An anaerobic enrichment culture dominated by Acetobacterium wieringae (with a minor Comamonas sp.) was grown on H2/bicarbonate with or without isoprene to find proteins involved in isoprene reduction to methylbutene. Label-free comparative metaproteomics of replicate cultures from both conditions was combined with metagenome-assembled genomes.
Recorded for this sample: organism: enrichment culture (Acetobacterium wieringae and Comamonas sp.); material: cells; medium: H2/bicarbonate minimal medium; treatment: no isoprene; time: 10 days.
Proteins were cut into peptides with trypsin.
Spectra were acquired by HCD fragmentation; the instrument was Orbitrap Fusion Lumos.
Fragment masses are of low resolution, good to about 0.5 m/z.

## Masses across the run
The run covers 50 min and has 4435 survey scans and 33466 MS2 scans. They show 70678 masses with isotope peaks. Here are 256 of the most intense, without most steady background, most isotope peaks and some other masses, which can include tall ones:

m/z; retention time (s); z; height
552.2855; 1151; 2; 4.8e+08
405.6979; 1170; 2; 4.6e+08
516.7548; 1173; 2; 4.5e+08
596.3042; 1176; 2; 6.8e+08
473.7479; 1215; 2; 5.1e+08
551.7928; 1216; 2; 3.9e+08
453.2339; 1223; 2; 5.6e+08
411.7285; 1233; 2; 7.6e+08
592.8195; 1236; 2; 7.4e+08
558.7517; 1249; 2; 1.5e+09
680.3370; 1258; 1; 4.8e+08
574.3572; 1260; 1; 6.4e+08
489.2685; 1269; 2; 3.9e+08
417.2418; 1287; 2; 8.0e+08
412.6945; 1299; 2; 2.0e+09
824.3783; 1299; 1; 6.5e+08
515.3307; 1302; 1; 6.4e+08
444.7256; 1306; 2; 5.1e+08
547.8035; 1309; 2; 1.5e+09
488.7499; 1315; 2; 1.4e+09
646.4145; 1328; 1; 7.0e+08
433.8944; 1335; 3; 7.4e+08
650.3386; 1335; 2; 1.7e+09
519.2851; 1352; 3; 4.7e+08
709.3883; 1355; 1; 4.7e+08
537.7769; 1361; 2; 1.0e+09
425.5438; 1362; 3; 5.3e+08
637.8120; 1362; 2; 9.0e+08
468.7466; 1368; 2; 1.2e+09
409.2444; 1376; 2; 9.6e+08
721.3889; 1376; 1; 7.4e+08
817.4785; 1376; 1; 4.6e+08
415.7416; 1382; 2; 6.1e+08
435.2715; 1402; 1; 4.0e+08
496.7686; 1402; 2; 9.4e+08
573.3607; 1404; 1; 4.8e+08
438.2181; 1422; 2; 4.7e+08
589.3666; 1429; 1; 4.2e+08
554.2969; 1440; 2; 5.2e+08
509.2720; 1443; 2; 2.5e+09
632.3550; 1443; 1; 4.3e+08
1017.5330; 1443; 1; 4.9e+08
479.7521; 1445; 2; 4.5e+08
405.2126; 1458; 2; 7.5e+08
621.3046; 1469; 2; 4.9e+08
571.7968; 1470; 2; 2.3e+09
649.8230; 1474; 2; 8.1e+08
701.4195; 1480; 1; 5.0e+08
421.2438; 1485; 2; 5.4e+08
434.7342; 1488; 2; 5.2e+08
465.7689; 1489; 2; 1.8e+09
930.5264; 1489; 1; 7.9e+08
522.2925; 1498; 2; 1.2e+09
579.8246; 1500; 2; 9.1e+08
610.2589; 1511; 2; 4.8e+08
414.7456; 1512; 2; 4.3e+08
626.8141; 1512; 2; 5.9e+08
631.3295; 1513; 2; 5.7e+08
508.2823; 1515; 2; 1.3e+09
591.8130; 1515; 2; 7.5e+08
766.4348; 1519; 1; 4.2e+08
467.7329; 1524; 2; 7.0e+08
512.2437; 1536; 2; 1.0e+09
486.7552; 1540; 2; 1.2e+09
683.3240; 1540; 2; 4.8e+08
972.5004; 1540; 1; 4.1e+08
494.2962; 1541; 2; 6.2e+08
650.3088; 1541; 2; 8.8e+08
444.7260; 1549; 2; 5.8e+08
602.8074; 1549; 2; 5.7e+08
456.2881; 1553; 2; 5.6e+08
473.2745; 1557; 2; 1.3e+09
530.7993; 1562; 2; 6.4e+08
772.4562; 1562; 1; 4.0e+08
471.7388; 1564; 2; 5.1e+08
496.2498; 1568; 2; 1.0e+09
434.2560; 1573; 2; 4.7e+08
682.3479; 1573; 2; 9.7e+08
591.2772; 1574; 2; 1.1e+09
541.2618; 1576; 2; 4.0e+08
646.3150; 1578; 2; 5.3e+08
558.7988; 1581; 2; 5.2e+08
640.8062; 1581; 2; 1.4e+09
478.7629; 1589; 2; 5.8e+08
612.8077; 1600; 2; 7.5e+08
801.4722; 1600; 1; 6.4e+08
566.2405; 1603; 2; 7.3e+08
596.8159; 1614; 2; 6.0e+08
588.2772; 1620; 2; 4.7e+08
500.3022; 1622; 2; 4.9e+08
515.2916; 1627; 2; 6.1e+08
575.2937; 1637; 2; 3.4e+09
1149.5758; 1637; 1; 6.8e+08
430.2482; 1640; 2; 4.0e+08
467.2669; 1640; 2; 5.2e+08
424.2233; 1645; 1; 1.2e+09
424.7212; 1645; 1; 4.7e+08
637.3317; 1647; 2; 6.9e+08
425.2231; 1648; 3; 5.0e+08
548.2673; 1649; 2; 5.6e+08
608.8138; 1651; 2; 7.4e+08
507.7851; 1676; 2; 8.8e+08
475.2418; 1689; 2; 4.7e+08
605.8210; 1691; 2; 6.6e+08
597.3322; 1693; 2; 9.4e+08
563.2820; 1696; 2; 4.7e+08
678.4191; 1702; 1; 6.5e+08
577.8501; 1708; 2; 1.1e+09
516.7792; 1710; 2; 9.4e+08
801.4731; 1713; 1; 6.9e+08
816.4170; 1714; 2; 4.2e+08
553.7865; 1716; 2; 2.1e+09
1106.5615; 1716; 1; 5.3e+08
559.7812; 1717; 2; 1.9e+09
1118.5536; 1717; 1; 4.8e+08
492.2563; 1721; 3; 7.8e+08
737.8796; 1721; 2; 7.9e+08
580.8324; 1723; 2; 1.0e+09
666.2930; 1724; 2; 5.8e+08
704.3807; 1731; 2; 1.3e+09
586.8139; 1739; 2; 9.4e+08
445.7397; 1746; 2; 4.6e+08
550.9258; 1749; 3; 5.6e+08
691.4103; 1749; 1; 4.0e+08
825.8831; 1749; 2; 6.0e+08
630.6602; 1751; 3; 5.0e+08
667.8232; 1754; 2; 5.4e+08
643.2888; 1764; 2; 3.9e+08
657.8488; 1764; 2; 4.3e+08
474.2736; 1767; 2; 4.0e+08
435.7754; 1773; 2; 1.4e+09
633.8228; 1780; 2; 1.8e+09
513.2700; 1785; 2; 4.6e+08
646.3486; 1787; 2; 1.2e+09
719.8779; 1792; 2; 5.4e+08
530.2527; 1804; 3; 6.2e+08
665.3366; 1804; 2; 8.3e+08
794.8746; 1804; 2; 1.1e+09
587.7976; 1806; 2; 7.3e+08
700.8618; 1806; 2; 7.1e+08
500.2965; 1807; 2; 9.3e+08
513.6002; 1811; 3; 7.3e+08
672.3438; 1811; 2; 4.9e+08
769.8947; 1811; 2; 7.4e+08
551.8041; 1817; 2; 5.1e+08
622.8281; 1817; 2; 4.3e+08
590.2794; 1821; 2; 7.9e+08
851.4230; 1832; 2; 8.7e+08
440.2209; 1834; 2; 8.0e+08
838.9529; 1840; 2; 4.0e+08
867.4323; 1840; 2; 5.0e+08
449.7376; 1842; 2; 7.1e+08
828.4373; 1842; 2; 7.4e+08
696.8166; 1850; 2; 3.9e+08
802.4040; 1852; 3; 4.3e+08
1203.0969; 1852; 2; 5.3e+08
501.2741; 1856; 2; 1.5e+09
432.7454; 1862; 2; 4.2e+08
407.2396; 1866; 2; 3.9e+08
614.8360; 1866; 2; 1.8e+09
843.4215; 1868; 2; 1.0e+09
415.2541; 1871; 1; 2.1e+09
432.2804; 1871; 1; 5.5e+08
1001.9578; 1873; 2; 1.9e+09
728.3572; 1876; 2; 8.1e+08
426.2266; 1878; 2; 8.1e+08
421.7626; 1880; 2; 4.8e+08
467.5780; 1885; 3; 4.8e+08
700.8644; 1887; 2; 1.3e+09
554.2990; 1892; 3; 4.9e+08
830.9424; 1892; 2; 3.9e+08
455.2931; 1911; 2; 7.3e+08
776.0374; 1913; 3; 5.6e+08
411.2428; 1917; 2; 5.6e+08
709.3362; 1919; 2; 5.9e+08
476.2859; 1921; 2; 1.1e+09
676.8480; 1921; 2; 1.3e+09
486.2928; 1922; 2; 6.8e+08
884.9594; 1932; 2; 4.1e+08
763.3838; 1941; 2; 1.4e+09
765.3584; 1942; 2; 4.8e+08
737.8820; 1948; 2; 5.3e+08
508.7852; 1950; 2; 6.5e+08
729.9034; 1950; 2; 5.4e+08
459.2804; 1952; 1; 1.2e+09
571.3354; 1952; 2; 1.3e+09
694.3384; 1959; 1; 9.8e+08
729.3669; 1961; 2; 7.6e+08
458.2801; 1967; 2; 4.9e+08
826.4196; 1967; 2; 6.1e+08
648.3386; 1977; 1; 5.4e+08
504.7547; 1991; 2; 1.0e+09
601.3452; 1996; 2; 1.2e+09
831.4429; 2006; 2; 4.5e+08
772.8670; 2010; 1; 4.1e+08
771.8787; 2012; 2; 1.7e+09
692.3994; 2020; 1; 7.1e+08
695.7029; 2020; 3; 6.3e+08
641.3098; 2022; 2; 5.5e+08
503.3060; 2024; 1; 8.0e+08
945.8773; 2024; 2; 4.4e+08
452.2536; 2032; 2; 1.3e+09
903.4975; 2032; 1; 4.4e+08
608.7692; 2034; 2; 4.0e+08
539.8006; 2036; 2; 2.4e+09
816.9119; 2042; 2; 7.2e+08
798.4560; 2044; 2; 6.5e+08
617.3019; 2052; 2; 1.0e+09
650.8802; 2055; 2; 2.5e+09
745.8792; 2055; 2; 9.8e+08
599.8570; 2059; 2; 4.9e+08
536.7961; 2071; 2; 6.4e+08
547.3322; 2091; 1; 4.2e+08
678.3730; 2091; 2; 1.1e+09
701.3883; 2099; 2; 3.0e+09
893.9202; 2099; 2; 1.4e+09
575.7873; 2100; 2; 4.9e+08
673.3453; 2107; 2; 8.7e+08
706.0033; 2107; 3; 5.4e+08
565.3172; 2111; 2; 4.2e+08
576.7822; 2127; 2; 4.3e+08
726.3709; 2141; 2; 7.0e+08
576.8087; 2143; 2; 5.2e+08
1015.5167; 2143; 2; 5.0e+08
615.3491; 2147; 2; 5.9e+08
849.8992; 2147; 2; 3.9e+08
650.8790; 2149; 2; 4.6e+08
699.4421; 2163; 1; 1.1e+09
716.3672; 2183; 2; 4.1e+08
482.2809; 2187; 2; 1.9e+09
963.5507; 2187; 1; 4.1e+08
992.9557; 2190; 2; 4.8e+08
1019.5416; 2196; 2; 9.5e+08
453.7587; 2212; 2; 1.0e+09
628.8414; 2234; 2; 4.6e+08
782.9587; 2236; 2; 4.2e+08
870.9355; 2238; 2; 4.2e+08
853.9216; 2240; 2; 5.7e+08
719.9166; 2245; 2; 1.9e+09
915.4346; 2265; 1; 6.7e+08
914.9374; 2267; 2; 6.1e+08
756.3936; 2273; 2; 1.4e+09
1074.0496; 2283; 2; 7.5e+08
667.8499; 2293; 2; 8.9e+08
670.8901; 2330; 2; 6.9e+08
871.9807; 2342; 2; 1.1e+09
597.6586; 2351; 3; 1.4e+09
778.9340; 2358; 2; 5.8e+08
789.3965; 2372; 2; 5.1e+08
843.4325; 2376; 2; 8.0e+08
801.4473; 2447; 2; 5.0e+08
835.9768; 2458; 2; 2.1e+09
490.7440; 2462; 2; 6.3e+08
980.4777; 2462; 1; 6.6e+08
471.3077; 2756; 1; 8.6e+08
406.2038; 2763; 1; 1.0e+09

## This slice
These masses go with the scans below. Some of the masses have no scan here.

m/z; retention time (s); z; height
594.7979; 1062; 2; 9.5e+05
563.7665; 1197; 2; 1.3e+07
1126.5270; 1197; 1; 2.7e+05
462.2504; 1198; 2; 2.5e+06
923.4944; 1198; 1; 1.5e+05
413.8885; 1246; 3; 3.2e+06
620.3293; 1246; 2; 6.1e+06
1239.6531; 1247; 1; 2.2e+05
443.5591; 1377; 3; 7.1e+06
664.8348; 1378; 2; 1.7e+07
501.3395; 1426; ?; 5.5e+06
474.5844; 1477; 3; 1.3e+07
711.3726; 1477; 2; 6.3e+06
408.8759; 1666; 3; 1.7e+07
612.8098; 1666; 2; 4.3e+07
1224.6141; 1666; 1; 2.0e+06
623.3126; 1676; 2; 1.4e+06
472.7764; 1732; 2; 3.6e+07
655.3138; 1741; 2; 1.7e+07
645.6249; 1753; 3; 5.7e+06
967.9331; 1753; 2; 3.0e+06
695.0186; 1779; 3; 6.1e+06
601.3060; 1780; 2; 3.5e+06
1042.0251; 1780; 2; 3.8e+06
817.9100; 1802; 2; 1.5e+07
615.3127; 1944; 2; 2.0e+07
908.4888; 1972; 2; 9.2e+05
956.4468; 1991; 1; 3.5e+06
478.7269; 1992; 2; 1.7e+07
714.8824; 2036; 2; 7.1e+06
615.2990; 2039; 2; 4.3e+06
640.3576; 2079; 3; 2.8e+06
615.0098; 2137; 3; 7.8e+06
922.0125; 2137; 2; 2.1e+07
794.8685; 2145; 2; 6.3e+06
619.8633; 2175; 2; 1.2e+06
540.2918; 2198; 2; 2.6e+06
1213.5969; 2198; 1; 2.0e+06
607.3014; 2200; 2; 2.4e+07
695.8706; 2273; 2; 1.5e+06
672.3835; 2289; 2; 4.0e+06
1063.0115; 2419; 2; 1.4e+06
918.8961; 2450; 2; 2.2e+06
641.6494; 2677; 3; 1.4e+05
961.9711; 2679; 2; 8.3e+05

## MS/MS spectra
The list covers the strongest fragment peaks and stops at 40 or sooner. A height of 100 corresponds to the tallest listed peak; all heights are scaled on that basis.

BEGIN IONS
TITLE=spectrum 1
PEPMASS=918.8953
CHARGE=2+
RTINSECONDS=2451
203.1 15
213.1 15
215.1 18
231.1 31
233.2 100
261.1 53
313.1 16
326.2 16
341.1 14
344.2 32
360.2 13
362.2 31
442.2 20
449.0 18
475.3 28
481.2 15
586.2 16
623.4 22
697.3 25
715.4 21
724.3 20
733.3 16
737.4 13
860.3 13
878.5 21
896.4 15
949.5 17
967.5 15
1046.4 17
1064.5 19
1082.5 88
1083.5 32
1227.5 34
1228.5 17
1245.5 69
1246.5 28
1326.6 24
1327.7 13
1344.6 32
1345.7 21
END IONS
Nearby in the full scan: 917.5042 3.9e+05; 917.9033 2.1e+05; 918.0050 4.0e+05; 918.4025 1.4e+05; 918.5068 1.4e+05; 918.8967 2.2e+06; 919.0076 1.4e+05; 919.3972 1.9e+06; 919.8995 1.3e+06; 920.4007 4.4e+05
Annotation:
233.2: y2 +TL
362.2: y3 +E
231.1: b2 +ET
733.3: b8
896.4: b9 +Y
967.5: b10 +A
1082.5: b11 +D
1245.5: b12 +Y
1344.6: b13 +V
215.1: y2-H2O
475.3: y4-H2O
737.4: y6-H2O
213.1: b2-H2O
341.1: b4-H2O
442.2: b5-H2O
586.2: b7-H2O
715.4: b8-H2O
878.5: b9-H2O
949.5: b10-H2O
1064.5: b11-H2O
1227.5: b12-H2O
1326.6: b13-H2O
203.1: a2
1083.5: b11 M+1
1228.5: b12-H2O M+1
1246.5: b12 M+1
1327.7: b13-H2O M+1
1345.7: b13 M+1
Suggested sequence: ETGATGSEYADYVMETL, 99%

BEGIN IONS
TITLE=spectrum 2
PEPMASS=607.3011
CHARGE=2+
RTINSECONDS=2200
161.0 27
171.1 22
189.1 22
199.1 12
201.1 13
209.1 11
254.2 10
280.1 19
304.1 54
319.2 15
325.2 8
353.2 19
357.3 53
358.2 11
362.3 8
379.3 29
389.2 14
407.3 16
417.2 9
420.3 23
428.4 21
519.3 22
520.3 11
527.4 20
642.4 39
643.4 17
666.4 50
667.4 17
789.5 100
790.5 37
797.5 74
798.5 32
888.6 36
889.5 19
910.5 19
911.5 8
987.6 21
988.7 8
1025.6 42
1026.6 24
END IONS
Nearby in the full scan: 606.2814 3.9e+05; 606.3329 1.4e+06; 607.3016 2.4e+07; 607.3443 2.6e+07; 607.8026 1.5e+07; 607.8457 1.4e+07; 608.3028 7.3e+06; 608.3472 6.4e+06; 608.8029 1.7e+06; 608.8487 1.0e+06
Annotation:
319.2: y3 +TAK
420.3: y4 +T
519.3: y5 +V
666.4: y6 +F
797.5: y7 +M
910.5: y8 +I
1025.6: y9 +D
189.1: b2 +GM
304.1: b3 +D
417.2: b4 +I
201.1: y2-NH3
171.1: b2-H2O
161.0: a2
389.2: a4
667.4: y6 M+1
798.5: y7 M+1
911.5: y8 M+1
1026.6: y9 M+1
Suggested sequence: GMDIMFVTTAK, 99%

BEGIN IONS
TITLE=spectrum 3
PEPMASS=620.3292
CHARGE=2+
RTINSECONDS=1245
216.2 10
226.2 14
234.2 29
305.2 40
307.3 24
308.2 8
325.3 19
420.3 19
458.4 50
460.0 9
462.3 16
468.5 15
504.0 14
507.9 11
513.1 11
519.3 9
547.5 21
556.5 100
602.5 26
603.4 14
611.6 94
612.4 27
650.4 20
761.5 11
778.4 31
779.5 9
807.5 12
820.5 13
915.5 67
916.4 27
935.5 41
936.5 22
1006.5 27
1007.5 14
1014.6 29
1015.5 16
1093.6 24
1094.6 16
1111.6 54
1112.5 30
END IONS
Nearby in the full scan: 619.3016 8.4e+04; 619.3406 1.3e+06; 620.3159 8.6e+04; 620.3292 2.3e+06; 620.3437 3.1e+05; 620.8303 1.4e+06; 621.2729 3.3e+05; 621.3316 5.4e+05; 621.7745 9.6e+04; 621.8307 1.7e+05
Annotation:
234.2: y2 +SK
305.2: y3 +A
420.3: y4 +D
519.3: y5 +V
650.4: y6 +M
778.4: y7 +Q
915.5: y8 +H
458.4: y8++
1014.6: y9 +V
507.9: y9++
1111.6: y10 +P
556.5: y10++
226.2: b2 +KP
325.3: b3 +V
462.3: b4 +H
820.5: b7 +QMV
935.5: b8 +D
468.5: b8++
1006.5: b9 +A
504.0: b9++
1093.6: b10 +S
216.2: y2-H2O
307.3: b3-H2O
547.5: b10++ or y10-H2O++
611.6: parent-H2O++
779.5: y7 M+1
916.4: y8 M+1
936.5: b8 M+1
1007.5: b9 M+1
1015.5: y9 M+1
1112.5: y10 M+1
Suggested sequence: KPVHQMVDASK, 99%

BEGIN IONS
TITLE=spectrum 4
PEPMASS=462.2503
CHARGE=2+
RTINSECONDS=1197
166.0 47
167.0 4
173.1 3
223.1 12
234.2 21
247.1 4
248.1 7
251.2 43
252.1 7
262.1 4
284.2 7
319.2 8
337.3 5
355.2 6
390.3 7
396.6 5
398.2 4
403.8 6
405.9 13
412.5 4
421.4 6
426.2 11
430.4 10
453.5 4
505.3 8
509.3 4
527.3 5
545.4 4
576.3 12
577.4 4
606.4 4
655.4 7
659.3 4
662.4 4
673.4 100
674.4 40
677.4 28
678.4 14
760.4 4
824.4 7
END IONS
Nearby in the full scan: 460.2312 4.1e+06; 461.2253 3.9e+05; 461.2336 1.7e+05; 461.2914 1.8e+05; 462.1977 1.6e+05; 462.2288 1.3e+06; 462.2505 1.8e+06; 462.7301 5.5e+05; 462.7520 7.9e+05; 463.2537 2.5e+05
Annotation:
248.1: y2 +TK
319.2: y3 +A
390.3: y4 +A
576.3: y6 +GE
673.4: y7 +P
337.3: y7++
405.9: y8++ +H
251.2: b2 +IH
655.4: y7-H2O
234.2: b2-NH3
223.1: a2
453.5: parent-H2O++
674.4: y7 M+1
Suggested sequence: IHPGEAATK, 99%

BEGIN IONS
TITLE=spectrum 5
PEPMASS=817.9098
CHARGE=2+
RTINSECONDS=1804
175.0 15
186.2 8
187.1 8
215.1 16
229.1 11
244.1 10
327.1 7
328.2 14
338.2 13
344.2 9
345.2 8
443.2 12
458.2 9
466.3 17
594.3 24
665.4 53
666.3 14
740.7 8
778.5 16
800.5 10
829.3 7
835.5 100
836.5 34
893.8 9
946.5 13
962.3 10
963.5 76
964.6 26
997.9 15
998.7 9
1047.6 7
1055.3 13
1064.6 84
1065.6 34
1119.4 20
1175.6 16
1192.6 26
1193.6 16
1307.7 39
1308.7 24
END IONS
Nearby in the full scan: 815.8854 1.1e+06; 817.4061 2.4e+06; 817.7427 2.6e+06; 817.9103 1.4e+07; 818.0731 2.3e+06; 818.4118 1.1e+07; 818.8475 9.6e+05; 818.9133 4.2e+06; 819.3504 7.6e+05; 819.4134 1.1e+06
Annotation:
175.0: y1 +R
338.2: y2 +Y
466.3: y3 +Q
594.3: y4 +Q
665.4: y5 +A
778.5: y6 +L
835.5: y7 +G
963.5: y8 +Q
1064.6: y9 +T
1192.6: y10 +Q
1307.7: y11 +D
215.1: b2 +VD
328.2: b3 +I
443.2: b4 +D
800.5: b7 +QTQ
946.5: y8-NH3
1047.6: y9-NH3
1175.6: y10-NH3
666.3: y5 M+1
836.5: y7 M+1
964.6: y8 M+1
1065.6: y9 M+1
1193.6: y10 M+1
1308.7: y11 M+1
Suggested sequence: VDIDQTQGLAQQYR, 99%

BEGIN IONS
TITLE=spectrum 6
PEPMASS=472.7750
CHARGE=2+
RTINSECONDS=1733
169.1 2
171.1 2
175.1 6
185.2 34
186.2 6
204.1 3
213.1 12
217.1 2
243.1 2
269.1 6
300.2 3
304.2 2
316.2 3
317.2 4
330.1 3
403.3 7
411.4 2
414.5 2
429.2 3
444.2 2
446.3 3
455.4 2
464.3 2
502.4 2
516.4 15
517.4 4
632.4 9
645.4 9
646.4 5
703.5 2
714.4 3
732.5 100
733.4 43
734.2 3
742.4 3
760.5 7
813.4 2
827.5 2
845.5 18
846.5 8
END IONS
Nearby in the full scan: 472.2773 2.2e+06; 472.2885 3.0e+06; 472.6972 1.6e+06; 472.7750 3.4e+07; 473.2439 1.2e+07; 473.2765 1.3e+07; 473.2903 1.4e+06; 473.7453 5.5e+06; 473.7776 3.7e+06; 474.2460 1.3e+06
Annotation:
175.1: y1 +R
304.2: y2 +E
403.3: y3 +V
516.4: y4 +I
645.4: y5 +E
732.5: y6 +S
845.5: y7 +L
213.1: b2 +VL
300.2: b3 +S
429.2: b4 +E
714.4: y6-H2O
827.5: y7-H2O
185.2: a2
517.4: y4 M+1
646.4: y5 M+1
733.4: y6 M+1
846.5: y7 M+1
Suggested sequence: VLSEIVER, 99%

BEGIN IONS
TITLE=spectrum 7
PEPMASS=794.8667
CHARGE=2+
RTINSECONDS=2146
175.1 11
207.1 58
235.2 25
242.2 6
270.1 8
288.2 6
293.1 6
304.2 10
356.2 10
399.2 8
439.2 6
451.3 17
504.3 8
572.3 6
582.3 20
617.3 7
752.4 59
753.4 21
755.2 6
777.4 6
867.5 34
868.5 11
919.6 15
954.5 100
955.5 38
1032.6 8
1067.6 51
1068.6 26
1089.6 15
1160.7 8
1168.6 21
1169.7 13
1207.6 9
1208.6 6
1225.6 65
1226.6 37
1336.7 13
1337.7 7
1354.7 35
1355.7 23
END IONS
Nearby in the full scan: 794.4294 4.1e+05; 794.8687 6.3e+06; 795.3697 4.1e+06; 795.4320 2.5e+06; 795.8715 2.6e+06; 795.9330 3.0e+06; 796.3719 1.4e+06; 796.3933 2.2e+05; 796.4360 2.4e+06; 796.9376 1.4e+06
Annotation:
175.1: y1 +R
304.2: y2 +E
451.3: y3 +F
582.3: y4 +M
752.4: y6 +GL
867.5: y7 +D
954.5: y8 +S
1067.6: y9 +L
1168.6: y10 +T
1225.6: y11 +G
1354.7: y12 +E
235.2: b2 +AY
1207.6: y11-H2O
1336.7: y12-H2O
504.3: b5-H2O
617.3: b6-H2O
207.1: a2
753.4: y6 M+1
868.5: y7 M+1
955.5: y8 M+1
1068.6: y9 M+1
1169.7: y10 M+1
1226.6: y11 M+1
1355.7: y12 M+1
Suggested sequence: AYEGTLSDGLMFER, 99%

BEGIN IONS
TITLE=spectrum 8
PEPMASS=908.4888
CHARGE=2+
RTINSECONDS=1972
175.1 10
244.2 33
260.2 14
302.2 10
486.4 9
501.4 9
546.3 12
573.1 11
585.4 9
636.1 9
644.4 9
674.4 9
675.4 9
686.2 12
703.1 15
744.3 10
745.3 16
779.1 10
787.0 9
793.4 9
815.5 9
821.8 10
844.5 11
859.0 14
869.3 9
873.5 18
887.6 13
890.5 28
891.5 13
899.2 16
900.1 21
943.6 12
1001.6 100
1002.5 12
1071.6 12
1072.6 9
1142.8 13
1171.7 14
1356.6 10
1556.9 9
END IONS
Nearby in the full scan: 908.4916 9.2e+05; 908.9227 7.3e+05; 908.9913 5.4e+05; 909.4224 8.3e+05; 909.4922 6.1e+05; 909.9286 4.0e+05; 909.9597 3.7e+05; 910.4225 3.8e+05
Annotation:
260.2: y2 +LK
644.4: y6
844.5: y8 +EA
943.6: y9 +V
1071.6: y10 +K
1142.8: y11 +A
636.1: y12++ +K
815.5: y15++ +DED
859.0: y16++ +S
302.2: b3 +VSD
546.3: b5 +ED
674.4: b6 +K
745.3: b7 +A
873.5: b8 +K
1356.6: b13
1556.9: b15 +AE
779.1: b15++
1072.6: y10 M+1
Suggested sequence: VSDEDKAKVEAAIAELK, 99%

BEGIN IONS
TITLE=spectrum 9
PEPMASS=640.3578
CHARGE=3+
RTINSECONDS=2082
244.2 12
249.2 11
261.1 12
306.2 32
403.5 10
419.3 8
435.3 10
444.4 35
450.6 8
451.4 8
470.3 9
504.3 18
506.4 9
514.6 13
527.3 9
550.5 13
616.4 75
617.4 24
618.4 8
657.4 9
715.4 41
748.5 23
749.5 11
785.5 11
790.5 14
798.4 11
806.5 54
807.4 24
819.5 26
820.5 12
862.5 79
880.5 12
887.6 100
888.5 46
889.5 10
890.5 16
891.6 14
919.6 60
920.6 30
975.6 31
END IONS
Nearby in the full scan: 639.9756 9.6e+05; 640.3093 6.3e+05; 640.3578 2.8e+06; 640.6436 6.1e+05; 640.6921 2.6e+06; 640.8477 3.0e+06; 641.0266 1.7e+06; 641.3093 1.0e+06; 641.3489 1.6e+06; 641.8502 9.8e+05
Annotation:
261.1: y3 +GGK
790.5: y8
887.6: y9 +P
444.4: y9++
435.3: b4
506.4: b5 +A
806.5: b8 +ADN
919.6: b9 +L
244.2: y3-NH3
807.4: b8 M+1
888.5: y9 M+1
920.6: b9 M+1
Suggested sequence: ILHAAADNLIPSTVELGGK, 90%

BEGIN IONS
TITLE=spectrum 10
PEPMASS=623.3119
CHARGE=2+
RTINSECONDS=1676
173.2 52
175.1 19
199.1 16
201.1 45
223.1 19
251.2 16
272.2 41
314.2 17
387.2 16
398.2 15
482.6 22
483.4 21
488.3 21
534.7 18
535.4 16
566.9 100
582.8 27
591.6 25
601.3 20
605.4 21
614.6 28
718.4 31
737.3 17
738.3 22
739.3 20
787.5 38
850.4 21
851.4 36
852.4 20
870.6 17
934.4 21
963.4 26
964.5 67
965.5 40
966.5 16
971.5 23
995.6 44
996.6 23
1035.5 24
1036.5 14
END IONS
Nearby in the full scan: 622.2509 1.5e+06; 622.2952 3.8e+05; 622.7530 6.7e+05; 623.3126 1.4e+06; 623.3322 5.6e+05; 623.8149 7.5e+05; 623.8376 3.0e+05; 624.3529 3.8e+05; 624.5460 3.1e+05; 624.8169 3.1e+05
Annotation:
175.1: y1 +R
387.2: y3 +PD
488.3: y4 +T
601.3: y5 +L
787.5: y7 +GE
934.4: y8 +M[Oxidation]
1035.5: y9 +T
566.9: y10++ +P
272.2: y2-H2O
614.6: parent-H2O++
1036.5: y9 M+1
Suggested sequence: LPTM[Oxidation]GELTPDR, 99%

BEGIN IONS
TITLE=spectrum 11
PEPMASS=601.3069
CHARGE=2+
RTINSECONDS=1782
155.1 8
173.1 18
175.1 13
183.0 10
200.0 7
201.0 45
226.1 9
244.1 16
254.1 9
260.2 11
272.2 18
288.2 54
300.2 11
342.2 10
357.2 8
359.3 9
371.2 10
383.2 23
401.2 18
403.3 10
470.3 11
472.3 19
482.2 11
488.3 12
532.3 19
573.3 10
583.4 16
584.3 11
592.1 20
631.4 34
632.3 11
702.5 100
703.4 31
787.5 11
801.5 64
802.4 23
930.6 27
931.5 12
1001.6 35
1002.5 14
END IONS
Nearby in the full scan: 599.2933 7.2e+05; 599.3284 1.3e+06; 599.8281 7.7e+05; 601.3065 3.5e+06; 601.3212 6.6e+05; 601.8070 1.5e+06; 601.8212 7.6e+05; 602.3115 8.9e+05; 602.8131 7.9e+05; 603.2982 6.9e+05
Annotation:
175.1: y1 +R
288.2: y2 +I
403.3: y3 +D
532.3: y4 +E
631.4: y5 +V
702.5: y6 +A
801.5: y7 +V
930.6: y8 +E
1001.6: y9 +A
201.0: b2 +EA
272.2: b3 +A
401.2: b4 +E
183.0: b2-H2O
254.1: b3-H2O
383.2: b4-H2O
482.2: b5-H2O
173.1: a2
244.1: a3
632.3: y5 M+1
703.4: y6 M+1
802.4: y7 M+1
931.5: y8 M+1
1002.5: y9 M+1
Suggested sequence: EAAEVAVEDIR, 99%

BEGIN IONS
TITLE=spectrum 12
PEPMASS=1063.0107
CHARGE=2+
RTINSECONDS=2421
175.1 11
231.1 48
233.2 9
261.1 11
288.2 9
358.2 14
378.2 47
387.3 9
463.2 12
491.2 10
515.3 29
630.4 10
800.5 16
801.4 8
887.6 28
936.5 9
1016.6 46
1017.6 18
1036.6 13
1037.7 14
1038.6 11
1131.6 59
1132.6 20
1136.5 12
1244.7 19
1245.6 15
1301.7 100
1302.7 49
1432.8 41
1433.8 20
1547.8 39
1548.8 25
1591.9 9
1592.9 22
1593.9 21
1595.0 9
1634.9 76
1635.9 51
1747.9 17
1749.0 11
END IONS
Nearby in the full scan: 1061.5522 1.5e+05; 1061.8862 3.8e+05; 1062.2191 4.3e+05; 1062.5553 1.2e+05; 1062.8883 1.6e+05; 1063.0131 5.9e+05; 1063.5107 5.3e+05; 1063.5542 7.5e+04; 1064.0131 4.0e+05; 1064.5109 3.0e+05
Annotation:
175.1: y1 +R
288.2: y2 +I
387.3: y3 +V
515.3: y4 +Q
630.4: y5 +D
800.5: y7 +GL
887.6: y8 +S
1016.6: y9 +E
1131.6: y10 +D
1244.7: y11 +L
1301.7: y12 +G
1432.8: y13 +M
1547.8: y14 +D
1634.9: y15 +S
1747.9: y16 +L
231.1: b2 +TE
378.2: b3 +F
491.2: b4 +L
463.2: a4
801.4: y7 M+1
1017.6: y9 M+1
1132.6: y10 M+1
1245.6: y11 M+1
1302.7: y12 M+1
1433.8: y13 M+1
1548.8: y14 M+1
1635.9: y15 M+1
1749.0: y16 M+1
Suggested sequence: TEFLSDMGLDESGLDQVIR, 99%

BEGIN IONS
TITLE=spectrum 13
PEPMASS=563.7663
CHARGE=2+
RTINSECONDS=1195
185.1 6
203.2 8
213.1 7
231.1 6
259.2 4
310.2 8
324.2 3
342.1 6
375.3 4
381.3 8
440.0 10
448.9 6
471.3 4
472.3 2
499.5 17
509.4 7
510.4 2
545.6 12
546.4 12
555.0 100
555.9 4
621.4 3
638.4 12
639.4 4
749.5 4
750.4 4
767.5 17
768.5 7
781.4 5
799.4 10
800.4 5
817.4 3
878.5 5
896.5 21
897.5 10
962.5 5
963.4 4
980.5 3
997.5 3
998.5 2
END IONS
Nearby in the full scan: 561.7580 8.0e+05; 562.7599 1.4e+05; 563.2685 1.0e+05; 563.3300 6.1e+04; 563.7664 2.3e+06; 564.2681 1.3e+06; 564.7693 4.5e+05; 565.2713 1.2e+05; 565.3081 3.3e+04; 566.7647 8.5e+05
Annotation:
310.2: y2 +YK
381.3: y3 +A
509.4: y4 +K
638.4: y5 +E
767.5: y6 +E
896.5: y7 +E
448.9: y7++
997.5: y8 +T
499.5: y8++
231.1: b2 +ET
817.4: b7
980.5: b8 +Y
621.4: y5-NH3
749.5: y6-H2O
878.5: y7-H2O
440.0: y7-H2O++
213.1: b2-H2O
342.1: b3-H2O
471.3: b4-H2O
799.4: b7-H2O
962.5: b8-H2O
203.2: a2
555.0: parent-H2O++
510.4: y4 M+1
639.4: y5 M+1
768.5: y6 M+1
897.5: y7 M+1
Suggested sequence: ETEEEKAYK, 99%

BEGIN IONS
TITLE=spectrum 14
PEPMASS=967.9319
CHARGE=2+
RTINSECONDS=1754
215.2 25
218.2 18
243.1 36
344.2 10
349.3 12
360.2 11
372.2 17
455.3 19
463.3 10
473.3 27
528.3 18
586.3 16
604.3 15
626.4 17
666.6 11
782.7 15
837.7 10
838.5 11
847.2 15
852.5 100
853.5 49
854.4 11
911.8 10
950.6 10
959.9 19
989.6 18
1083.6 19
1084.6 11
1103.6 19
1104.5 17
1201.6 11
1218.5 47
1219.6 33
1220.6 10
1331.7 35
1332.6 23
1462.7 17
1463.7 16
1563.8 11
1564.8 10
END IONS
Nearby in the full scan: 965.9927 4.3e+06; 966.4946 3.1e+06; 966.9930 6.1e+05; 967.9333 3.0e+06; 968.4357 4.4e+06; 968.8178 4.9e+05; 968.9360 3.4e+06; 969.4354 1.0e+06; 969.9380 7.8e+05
Annotation:
218.2: y2 +AK
349.3: y3 +M
463.3: y4 +N
626.4: y5 +Y
852.5: y7 +PE
989.6: y8 +H
1103.6: y9 +N
1218.5: y10 +D
1331.7: y11 +I
666.6: y11++
1462.7: y12 +M
1563.8: y13 +T
782.7: y13++
847.2: y14++ +E
911.8: y15++ +E
243.1: b2 +LE
372.2: b3 +E
473.3: b4 +T
604.3: b5 +M
1083.6: b9
1201.6: y10-NH3
455.3: b4-H2O
586.3: b5-H2O
215.2: a2
344.2: a3
853.5: y7 M+1
1084.6: b9 M+1
1219.6: y10 M+1
1332.6: y11 M+1
1463.7: y12 M+1
1564.8: y13 M+1
Suggested sequence: LEETMIDNHPEYNMAK, 99%

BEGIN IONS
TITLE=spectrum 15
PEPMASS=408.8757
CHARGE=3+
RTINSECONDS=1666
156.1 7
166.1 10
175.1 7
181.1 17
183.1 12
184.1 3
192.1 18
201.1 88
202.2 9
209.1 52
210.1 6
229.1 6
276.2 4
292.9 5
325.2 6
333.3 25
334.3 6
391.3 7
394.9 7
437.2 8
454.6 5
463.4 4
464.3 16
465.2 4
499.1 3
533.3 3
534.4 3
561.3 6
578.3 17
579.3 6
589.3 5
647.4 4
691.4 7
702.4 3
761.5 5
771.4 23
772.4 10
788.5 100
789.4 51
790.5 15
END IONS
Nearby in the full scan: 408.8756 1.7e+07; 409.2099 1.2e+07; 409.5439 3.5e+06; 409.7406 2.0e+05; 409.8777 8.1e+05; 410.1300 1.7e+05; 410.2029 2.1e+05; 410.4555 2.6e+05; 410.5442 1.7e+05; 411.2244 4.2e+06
Annotation:
175.1: y1 +R
276.2: y2 +T
333.3: y3 +G
464.3: y4 +M
578.3: y5 +N
691.4: y6 +I
788.5: y7 +P
394.9: y7++
463.4: y8++ +H
229.1: b2 +DI
437.2: b4 +AH
534.4: b5 +P
647.4: b6 +I
761.5: b7 +N
561.3: y5-NH3
771.4: y7-NH3
201.1: a2
465.2: y4 M+1
579.3: y5 M+1
772.4: y7-NH3 M+1
789.4: y7 M+1
Suggested sequence: DIAHPINMGTR, 99%

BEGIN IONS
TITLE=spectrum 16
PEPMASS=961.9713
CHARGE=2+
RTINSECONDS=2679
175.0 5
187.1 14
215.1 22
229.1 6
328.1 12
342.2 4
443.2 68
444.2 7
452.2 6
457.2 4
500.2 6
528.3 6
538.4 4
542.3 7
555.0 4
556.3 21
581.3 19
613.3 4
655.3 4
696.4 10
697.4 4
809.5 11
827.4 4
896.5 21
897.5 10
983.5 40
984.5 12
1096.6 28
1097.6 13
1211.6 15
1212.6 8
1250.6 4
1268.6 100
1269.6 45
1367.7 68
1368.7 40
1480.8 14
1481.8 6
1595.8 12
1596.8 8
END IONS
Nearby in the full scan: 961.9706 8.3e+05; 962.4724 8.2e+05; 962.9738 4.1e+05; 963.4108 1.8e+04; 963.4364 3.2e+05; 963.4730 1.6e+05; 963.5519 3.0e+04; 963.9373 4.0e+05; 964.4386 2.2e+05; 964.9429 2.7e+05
Annotation:
175.0: y1 +R
452.2: y3 +NY
581.3: y4 +E
696.4: y5 +D
809.5: y6 +L
896.5: y7 +S
983.5: y8 +S
1096.6: y9 +L
1211.6: y10 +D
1268.6: y11 +G
1367.7: y12 +V
1480.8: y13 +I
1595.8: y14 +D
215.1: b2 +DV
328.1: b3 +L
443.2: b4 +D
556.3: b5 +I
655.3: b6 +V
827.4: b8 +GD
1250.6: y11-H2O
538.4: b5-H2O
187.1: a2
528.3: a5
444.2: b4 M+1
697.4: y5 M+1
897.5: y7 M+1
984.5: y8 M+1
1097.6: y9 M+1
1212.6: y10 M+1
1269.6: y11 M+1
1368.7: y12 M+1
1481.8: y13 M+1
1596.8: y14 M+1
Suggested sequence: DVLDIVGDLSSLDENYR, 99%

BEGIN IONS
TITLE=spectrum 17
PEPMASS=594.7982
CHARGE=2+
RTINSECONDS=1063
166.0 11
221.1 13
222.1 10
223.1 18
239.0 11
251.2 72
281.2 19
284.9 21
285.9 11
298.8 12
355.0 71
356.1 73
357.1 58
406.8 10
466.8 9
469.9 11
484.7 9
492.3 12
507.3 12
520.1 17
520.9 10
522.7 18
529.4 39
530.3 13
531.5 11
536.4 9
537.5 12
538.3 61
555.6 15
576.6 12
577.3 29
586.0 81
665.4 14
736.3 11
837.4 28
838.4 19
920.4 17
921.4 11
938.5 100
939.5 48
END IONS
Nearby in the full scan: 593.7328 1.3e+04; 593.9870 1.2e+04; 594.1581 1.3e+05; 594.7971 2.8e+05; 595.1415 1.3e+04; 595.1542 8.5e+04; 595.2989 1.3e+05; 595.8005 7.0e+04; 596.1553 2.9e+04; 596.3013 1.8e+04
Annotation:
536.4: y4
665.4: y5 +E
736.3: y6 +A
837.4: y7 +T
938.5: y8 +T
469.9: y8++
538.3: y9++ +H
251.2: b2 +LH
920.4: y8-H2O
529.4: y9-H2O++
223.1: a2
586.0: parent-H2O++
838.4: y7 M+1
921.4: y8-H2O M+1
939.5: y8 M+1
Suggested sequence: LHTTAESHHR, 99%

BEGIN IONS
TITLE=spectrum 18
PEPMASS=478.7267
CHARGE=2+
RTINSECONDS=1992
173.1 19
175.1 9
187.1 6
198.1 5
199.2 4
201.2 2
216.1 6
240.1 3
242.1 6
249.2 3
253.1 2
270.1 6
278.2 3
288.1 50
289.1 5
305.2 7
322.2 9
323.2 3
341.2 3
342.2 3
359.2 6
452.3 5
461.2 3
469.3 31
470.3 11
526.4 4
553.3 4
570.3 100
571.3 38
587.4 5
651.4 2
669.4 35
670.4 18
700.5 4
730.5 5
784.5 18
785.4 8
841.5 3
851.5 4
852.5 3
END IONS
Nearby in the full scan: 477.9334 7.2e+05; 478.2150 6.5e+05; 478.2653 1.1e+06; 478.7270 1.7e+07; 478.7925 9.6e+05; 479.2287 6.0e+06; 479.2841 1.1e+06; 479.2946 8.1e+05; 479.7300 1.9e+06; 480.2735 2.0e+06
Annotation:
175.1: y1 +R
322.2: y2 +F
469.3: y3 +F
570.3: y4 +T
669.4: y5 +V
784.5: y6 +D
841.5: y7 +G
173.1: b2 +DG
288.1: b3 +D
305.2: y2-NH3
452.3: y3-NH3
553.3: y4-NH3
651.4: y5-H2O
270.1: b3-H2O
359.2: a4
470.3: y3 M+1
571.3: y4 M+1
670.4: y5 M+1
785.4: y6 M+1
Suggested sequence: DGDVTFFR, 99%

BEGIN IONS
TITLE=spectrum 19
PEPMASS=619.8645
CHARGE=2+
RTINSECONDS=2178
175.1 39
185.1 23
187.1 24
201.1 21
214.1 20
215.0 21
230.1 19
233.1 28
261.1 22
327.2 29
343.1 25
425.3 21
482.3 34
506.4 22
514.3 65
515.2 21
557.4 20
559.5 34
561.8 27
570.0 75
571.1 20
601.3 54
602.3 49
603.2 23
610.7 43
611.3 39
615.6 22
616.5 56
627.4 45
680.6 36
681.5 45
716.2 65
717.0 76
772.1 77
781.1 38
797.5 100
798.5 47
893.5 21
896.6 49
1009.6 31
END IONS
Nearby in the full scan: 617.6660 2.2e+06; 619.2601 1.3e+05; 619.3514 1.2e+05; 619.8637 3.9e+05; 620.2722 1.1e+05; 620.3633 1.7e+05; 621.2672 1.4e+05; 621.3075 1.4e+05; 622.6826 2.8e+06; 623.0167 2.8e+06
Annotation:
175.1: y1 +R
514.3: y5
627.4: y6 +L
797.5: y8 +GL
896.6: y9 +V
1009.6: y10 +L
230.1: b2 +QT
343.1: b3 +L
425.3: b4-NH3
482.3: b5-NH3
610.7: parent-H2O++
515.2: y5 M+1
798.5: y8 M+1
Suggested sequence: QTLVGLLGGQPR, 99%

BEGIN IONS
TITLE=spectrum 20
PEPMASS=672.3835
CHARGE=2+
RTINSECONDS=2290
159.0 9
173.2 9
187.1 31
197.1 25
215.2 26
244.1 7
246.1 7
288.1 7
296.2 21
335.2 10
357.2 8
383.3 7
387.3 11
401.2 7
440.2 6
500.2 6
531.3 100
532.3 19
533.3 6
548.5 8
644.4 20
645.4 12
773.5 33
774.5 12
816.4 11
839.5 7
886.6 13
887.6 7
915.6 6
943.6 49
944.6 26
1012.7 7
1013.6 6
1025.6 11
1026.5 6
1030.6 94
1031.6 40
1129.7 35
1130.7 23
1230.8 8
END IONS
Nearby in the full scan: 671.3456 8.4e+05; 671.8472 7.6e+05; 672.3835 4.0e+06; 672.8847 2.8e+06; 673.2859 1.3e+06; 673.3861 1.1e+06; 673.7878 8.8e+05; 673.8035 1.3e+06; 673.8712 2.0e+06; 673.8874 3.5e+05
Annotation:
335.2: y3 +GMK
531.3: y5 +PV
644.4: y6 +I
773.5: y7 +E
387.3: y7++
886.6: y8 +L
943.6: y9 +G
1030.6: y10 +S
1129.7: y11 +V
1230.8: y12 +T
215.2: b2 +LT
401.2: b4 +VS
1012.7: y10-H2O
197.1: b2-H2O
296.2: b3-H2O
383.3: b4-H2O
440.2: b5-H2O
187.1: a2
532.3: y5 M+1
774.5: y7 M+1
887.6: y8 M+1
944.6: y9 M+1
1031.6: y10 M+1
1130.7: y11 M+1
Suggested sequence: LTVSGLEIPVGMK, 99%

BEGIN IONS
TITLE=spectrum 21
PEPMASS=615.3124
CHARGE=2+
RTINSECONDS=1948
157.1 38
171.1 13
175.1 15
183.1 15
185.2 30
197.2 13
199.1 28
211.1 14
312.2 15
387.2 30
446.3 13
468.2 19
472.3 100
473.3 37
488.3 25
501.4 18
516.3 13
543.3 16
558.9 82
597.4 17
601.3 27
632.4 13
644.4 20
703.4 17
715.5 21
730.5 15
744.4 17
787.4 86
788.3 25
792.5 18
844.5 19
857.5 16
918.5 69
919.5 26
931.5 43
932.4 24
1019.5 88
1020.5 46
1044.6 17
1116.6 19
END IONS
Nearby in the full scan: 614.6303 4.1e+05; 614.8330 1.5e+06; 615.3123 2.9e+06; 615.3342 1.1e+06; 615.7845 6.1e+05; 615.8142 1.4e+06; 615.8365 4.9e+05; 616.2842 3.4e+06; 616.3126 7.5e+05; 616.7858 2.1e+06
Relative to scan 10, this peptide measures about 16.00 Da lighter. Recurring here: that scan's y1, y3, y4, y5 and y7. Moved by the same mass, divided by the ion's charge: scan 10's y8 to 918.5, y9 to 1019.5, y10++ to 558.9.
Annotation:
175.1: y1 +R
387.2: y3 +PD
488.3: y4 +T
601.3: y5 +L
730.5: y6 +E
787.4: y7 +G
918.5: y8 +M
1019.5: y9 +T
1116.6: y10 +P
558.9: y10++
211.1: b2 +LP
312.2: b3 +T
157.1: y1-H2O
501.4: y9-H2O++
183.1: a2
788.3: y7 M+1
919.5: y8 M+1
1020.5: y9 M+1
Suggested sequence: LPTMGELTPDR, 99%

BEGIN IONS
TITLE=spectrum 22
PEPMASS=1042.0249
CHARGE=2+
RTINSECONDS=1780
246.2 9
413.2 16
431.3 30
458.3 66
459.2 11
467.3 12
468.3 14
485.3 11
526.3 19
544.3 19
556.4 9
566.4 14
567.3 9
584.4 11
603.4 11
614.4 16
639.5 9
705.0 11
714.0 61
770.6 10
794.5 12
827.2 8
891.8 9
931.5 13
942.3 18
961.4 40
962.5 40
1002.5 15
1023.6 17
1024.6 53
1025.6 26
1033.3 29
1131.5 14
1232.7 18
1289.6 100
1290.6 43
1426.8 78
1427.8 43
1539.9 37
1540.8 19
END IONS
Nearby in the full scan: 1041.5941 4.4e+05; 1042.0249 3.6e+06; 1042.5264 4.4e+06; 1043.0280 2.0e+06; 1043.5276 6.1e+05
Annotation:
246.2: y2 +AR
603.4: y6
931.5: y9 +AQE
1002.5: y10 +A
1131.5: y11 +E
566.4: y11++
1232.7: y12 +T
1289.6: y13 +G
1426.8: y14 +H
714.0: y14++
1539.9: y15 +I
770.6: y15++
827.2: y16++ +I
891.8: y17++ +E
942.3: y18++ +T
431.3: b4
544.3: b5 +I
794.5: b7 +IH
705.0: y14-H2O++
413.2: b4-H2O
526.3: b5-H2O
639.5: b6-H2O
1033.3: parent-H2O++
1290.6: y13 M+1
1427.8: y14 M+1
1540.8: y15 M+1
Suggested sequence: TVTEIIHGTEAAQEAQSAAR, 99%

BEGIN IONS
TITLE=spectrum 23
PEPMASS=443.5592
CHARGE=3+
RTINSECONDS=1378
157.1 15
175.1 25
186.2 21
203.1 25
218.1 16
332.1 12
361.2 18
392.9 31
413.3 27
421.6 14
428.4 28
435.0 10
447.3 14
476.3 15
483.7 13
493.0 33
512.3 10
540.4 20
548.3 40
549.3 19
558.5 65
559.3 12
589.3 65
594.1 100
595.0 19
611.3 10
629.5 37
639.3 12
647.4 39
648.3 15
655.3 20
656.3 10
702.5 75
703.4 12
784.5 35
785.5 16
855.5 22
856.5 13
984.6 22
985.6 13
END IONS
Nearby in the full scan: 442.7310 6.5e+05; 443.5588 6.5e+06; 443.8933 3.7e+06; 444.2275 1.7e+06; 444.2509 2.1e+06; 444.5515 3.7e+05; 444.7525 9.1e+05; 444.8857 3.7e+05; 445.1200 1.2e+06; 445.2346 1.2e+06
Annotation:
218.1: y2 +AK
447.3: y4 +TQ
548.3: y5 +T
647.4: y6 +V
784.5: y7 +H
392.9: y7++
855.5: y8 +A
428.4: y8++
984.6: y9 +E
493.0: y9++
558.5: y10++ +M
594.1: y11++ +A
629.5: y12++ +A
186.2: a3
549.3: y5 M+1
648.3: y6 M+1
785.5: y7 M+1
856.5: y8 M+1
985.6: y9 M+1
Suggested sequence: AAAMEAHVTTQAK, 99%

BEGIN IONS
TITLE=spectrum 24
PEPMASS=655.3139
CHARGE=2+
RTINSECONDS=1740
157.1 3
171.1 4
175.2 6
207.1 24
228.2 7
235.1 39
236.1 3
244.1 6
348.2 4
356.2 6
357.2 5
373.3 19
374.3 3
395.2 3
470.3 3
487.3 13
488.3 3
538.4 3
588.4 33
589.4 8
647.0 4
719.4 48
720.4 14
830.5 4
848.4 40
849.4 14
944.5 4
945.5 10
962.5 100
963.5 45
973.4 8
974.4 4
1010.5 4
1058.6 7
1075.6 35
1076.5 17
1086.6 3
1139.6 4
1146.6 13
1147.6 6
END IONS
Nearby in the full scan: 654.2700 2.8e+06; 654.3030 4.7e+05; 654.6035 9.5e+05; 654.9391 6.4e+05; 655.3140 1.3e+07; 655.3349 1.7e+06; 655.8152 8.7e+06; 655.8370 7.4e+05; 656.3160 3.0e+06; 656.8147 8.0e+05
Annotation:
175.2: y1 +R
373.3: y3 +PT
487.3: y4 +N
588.4: y5 +T
719.4: y6 +M
848.4: y7 +E
962.5: y8 +N
1075.6: y9 +I
538.4: y9++
1146.6: y10 +A
235.1: b2 +YA
348.2: b3 +I
157.1: y1-H2O
356.2: y3-NH3
470.3: y4-NH3
830.5: y7-H2O
944.5: y8-H2O
945.5: y8-NH3
1058.6: y9-NH3
207.1: a2
374.3: y3 M+1
488.3: y4 M+1
589.4: y5 M+1
720.4: y6 M+1
849.4: y7 M+1
963.5: y8 M+1
1076.5: y9 M+1
1147.6: y10 M+1
Suggested sequence: YAINEMTNPTR, 99%

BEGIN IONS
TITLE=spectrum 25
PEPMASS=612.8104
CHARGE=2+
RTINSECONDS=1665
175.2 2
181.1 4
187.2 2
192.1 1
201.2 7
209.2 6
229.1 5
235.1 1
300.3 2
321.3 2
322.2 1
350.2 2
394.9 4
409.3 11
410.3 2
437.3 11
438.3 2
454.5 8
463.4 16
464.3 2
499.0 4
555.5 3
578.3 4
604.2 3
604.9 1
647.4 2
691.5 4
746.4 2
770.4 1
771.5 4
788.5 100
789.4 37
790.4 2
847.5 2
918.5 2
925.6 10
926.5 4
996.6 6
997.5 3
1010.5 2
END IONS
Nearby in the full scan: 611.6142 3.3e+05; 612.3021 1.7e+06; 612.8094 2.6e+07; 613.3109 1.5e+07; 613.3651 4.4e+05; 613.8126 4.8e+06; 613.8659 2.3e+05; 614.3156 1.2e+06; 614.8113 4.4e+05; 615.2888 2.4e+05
Same neutral mass as scan 15, at another charge and at about the same time. Shared peaks include scan 15's b4, b6, y1, y5, y6, y7, y7++ and y8++.
Annotation:
175.2: y1 +R
578.3: y5
691.5: y6 +I
788.5: y7 +P
394.9: y7++
925.6: y8 +H
463.4: y8++
996.6: y9 +A
499.0: y9++
555.5: y10++ +I
229.1: b2 +DI
437.3: b4 +AH
647.4: b6 +PI
771.5: y7-NH3
454.5: y8-H2O++
201.2: a2
409.3: a4
438.3: b4 M+1
789.4: y7 M+1
926.5: y8 M+1
997.5: y9 M+1
Suggested sequence: DIAHPINMGTR, 99%

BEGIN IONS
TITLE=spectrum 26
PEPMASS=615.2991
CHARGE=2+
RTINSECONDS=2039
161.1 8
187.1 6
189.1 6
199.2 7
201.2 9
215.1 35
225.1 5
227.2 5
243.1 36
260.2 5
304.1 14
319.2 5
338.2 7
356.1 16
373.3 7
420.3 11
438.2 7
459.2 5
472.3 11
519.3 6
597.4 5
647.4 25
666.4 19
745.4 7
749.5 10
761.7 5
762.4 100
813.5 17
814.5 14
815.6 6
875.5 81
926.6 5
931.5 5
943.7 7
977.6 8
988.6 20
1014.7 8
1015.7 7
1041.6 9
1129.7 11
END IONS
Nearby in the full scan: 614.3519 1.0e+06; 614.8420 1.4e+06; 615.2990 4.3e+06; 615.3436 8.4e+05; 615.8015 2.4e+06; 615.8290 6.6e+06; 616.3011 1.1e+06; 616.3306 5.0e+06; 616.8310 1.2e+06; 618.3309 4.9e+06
Against scan 2, the neutral mass is about 16.00 Da heavier. Recurring here: that scan's b2, b3, y3, y4, y5 and y6. Shifted by that mass: that scan's y7 to 813.5, y8 to 926.6, y9 to 1041.6.
Annotation:
319.2: y3 +TAK
420.3: y4 +T
519.3: y5 +V
260.2: y5++
666.4: y6 +F
813.5: y7 +M[Oxidation]
926.6: y8 +I
1041.6: y9 +D
189.1: b2 +GM
304.1: b3 +D
201.2: y2-NH3
161.1: a2
Suggested sequence: GMDIM[Oxidation]FVTTAK, 90%

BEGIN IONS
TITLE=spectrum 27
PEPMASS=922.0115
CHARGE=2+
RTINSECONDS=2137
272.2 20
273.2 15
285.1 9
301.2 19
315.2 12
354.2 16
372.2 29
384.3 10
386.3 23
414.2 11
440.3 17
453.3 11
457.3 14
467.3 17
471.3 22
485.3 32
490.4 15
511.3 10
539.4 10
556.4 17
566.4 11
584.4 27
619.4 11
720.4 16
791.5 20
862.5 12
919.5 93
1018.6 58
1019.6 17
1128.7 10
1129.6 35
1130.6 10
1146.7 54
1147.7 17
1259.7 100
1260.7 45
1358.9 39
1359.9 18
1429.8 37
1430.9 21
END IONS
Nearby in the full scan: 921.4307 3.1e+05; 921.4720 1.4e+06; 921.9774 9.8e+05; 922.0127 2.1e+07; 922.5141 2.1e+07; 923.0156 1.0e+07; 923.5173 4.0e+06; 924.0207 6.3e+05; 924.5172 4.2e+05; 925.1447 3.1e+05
Annotation:
490.4: y4
619.4: y5 +E
720.4: y6 +T
791.5: y7 +A
862.5: y8 +A
919.5: y9 +G
1018.6: y10 +V
1146.7: y11 +Q
1259.7: y12 +I
1358.9: y13 +V
1429.8: y14 +A
315.2: b4
414.2: b5 +V
485.3: b6 +A
584.4: b7 +V
372.2: y3-NH3
1128.7: y11-H2O
1129.6: y11-NH3
467.3: b6-H2O
566.4: b7-H2O
386.3: a5
457.3: a6
556.4: a7
1019.6: y10 M+1
1130.6: y11-NH3 M+1
1147.7: y11 M+1
1260.7: y12 M+1
1359.9: y13 M+1
1430.9: y14 M+1
Suggested sequence: LSGGVAVIQVGAATETELK, 99%

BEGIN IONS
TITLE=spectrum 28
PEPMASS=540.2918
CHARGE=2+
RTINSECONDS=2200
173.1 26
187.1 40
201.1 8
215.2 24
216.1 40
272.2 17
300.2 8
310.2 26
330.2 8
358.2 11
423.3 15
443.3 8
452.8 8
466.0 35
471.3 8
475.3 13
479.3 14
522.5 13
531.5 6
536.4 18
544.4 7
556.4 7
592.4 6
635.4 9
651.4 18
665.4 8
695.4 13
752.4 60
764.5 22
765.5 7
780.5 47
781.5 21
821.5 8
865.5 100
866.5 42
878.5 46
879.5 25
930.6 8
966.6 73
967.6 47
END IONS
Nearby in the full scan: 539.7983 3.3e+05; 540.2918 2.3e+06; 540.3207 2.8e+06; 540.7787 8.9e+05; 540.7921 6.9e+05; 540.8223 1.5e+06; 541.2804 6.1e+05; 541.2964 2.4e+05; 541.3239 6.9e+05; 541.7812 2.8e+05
Annotation:
310.2: y2 +YK
423.3: y3 +L
536.4: y4 +I
665.4: y5 +E
780.5: y6 +D
966.6: y7 +W
300.2: b2 +LW
544.4: b4 +DE
752.4: b6-H2O
272.2: a2
531.5: parent-H2O++
781.5: y6 M+1
967.6: y7 M+1
Suggested sequence: LWDEILYK, 95%

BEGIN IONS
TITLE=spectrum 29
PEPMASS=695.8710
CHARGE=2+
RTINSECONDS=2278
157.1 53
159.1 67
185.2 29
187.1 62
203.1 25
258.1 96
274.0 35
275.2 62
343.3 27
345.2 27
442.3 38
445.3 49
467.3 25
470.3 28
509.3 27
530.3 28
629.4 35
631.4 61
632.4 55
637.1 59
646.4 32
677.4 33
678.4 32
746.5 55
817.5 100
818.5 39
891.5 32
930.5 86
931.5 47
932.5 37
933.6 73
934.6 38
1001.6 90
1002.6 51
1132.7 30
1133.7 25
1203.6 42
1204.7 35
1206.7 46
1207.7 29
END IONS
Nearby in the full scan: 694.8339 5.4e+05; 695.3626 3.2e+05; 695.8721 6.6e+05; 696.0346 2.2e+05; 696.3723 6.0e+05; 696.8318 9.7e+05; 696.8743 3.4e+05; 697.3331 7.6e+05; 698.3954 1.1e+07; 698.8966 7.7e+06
Annotation:
275.2: y2 +QK
445.3: y4 +GI
631.4: y5 +W
746.5: y6 +D
817.5: y7 +A
930.5: y8 +L
1001.6: y9 +A
1132.7: y10 +M
1203.6: y11 +A
187.1: b2 +SV
258.1: b3 +A
442.3: b5-H2O
818.5: y7 M+1
931.5: y8 M+1
1002.6: y9 M+1
1133.7: y10 M+1
1204.7: y11 M+1
Suggested sequence: SVAMALADWGIQK selected as M+1, 90%

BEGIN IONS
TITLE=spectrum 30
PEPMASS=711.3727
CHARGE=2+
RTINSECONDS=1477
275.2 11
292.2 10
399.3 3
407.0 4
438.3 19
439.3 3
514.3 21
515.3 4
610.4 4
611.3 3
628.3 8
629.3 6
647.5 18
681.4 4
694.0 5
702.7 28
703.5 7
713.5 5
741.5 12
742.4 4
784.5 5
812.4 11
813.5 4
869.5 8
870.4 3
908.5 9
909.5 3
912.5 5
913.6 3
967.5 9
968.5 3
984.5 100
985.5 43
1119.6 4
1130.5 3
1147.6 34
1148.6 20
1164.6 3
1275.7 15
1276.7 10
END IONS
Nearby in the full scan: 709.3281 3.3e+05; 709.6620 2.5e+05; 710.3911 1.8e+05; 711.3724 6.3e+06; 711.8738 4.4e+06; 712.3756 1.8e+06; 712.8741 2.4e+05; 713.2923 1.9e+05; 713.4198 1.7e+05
Annotation:
275.2: y2 +KK
438.3: y3 +Y
681.4: y6 +AGD
908.5: y8 +NL
399.3: b3 +RIE
514.3: b4 +D
628.3: b5 +N
741.5: b6 +L
812.4: b7 +A
869.5: b8 +G
984.5: b9 +D
1147.6: b10 +Y
1275.7: b11 +K
967.5: b9-NH3
1130.5: b10-NH3
713.5: a6
784.5: a7
1119.6: a10
702.7: parent-H2O++
439.3: y3 M+1
515.3: b4 M+1
742.4: b6 M+1
813.5: b7 M+1
870.4: b8 M+1
909.5: y8 M+1
968.5: b9-NH3 M+1
985.5: b9 M+1
1148.6: b10 M+1
1276.7: b11 M+1
Suggested sequence: RIEDNLAGDYKK, 99%

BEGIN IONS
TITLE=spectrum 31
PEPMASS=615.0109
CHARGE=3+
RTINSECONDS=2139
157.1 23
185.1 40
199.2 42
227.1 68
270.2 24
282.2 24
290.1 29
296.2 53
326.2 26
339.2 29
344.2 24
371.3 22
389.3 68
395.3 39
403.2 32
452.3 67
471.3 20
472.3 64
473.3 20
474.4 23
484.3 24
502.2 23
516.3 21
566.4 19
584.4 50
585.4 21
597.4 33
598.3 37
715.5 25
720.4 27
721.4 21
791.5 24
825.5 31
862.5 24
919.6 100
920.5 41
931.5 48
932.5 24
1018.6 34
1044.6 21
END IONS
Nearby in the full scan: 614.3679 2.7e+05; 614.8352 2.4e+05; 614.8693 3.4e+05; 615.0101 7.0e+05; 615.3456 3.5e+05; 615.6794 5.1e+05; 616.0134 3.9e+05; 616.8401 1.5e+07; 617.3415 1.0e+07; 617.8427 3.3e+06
The same neutral mass as scan 27, at another charge and at about the same time. The peaks in common include scan 27's b7, y6, y7, y8, y9 and y10.
Annotation:
389.3: y3 +ELK
720.4: y6 +TET
791.5: y7 +A
862.5: y8 +A
919.6: y9 +G
1018.6: y10 +V
715.5: y14++
584.4: b7
825.5: b9 +IQ
371.3: y3-H2O
472.3: y4-H2O
566.4: b7-H2O
585.4: b7 M+1
920.5: y9 M+1
Suggested sequence: LSGGVAVIQVGAATETELK, 90%

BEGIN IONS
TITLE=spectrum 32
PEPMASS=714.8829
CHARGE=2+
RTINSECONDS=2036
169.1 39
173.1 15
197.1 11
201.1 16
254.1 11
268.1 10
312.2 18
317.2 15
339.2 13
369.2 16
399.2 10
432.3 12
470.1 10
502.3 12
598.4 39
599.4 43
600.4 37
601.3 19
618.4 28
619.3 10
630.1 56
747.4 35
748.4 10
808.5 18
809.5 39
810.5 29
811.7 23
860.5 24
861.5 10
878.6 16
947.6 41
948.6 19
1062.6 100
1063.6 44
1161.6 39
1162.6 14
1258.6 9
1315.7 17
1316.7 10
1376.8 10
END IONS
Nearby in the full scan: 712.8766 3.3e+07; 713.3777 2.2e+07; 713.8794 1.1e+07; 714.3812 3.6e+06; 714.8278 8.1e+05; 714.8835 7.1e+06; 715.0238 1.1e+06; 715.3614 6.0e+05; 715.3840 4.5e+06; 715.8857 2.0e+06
Annotation:
317.2: y3 +AVK
432.3: y4 +D
618.4: y6 +SV
747.4: y7 +E
860.5: y8 +L
947.6: y9 +S
1062.6: y10 +D
1161.6: y11 +V
1258.6: y12 +P
630.1: y12++
1315.7: y13 +G
268.1: b3 +IGP
339.2: a4
619.3: y6 M+1
748.4: y7 M+1
861.5: y8 M+1
948.6: y9 M+1
1063.6: y10 M+1
1162.6: y11 M+1
1316.7: y13 M+1
Suggested sequence: IGPVDSLESVDAVK, 99%

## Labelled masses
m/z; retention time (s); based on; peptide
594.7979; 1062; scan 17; LHTTAESHHR
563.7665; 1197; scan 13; ETEEEKAYK
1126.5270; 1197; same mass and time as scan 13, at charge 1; ETEEEKAYK
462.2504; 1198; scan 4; IHPGEAATK
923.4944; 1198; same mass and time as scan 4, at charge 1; IHPGEAATK
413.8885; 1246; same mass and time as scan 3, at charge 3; KPVHQMVDASK
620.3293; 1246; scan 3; KPVHQMVDASK
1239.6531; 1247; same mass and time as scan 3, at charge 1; KPVHQMVDASK
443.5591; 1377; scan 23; AAAMEAHVTTQAK
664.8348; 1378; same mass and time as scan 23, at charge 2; AAAMEAHVTTQAK
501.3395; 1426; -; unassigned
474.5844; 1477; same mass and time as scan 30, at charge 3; RIEDNLAGDYKK
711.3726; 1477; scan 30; RIEDNLAGDYKK
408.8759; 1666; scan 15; DIAHPINMGTR
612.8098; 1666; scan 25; DIAHPINMGTR
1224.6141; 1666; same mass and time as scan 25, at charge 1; DIAHPINMGTR
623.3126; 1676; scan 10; LPTM[Oxidation]GELTPDR
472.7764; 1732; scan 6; VLSEIVER
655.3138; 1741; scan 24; YAINEMTNPTR
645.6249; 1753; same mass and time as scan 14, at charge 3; LEETMIDNHPEYNMAK
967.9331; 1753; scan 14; LEETMIDNHPEYNMAK
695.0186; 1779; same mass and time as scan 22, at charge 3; TVTEIIHGTEAAQEAQSAAR
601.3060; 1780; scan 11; EAAEVAVEDIR
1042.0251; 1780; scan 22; TVTEIIHGTEAAQEAQSAAR
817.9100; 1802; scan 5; VDIDQTQGLAQQYR
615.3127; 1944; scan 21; LPTMGELTPDR
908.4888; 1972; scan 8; VSDEDKAKVEAAIAELK
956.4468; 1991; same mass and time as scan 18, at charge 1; DGDVTFFR
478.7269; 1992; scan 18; DGDVTFFR
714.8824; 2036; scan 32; IGPVDSLESVDAVK
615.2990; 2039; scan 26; GMDIM[Oxidation]FVTTAK
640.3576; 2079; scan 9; ILHAAADNLIPSTVELGGK
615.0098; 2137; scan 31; LSGGVAVIQVGAATETELK
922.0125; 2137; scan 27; LSGGVAVIQVGAATETELK
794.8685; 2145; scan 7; AYEGTLSDGLMFER
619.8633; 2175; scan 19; QTLVGLLGGQPR
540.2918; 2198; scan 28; LWDEILYK
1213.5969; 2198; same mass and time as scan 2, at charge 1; GMDIMFVTTAK
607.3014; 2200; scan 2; GMDIMFVTTAK
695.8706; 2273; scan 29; SVAMALADWGIQK selected as M+1
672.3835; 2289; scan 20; LTVSGLEIPVGMK
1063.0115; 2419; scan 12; TEFLSDMGLDESGLDQVIR
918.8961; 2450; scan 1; ETGATGSEYADYVMETL
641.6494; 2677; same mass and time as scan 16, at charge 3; DVLDIVGDLSSLDENYR
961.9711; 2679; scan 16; DVLDIVGDLSSLDENYR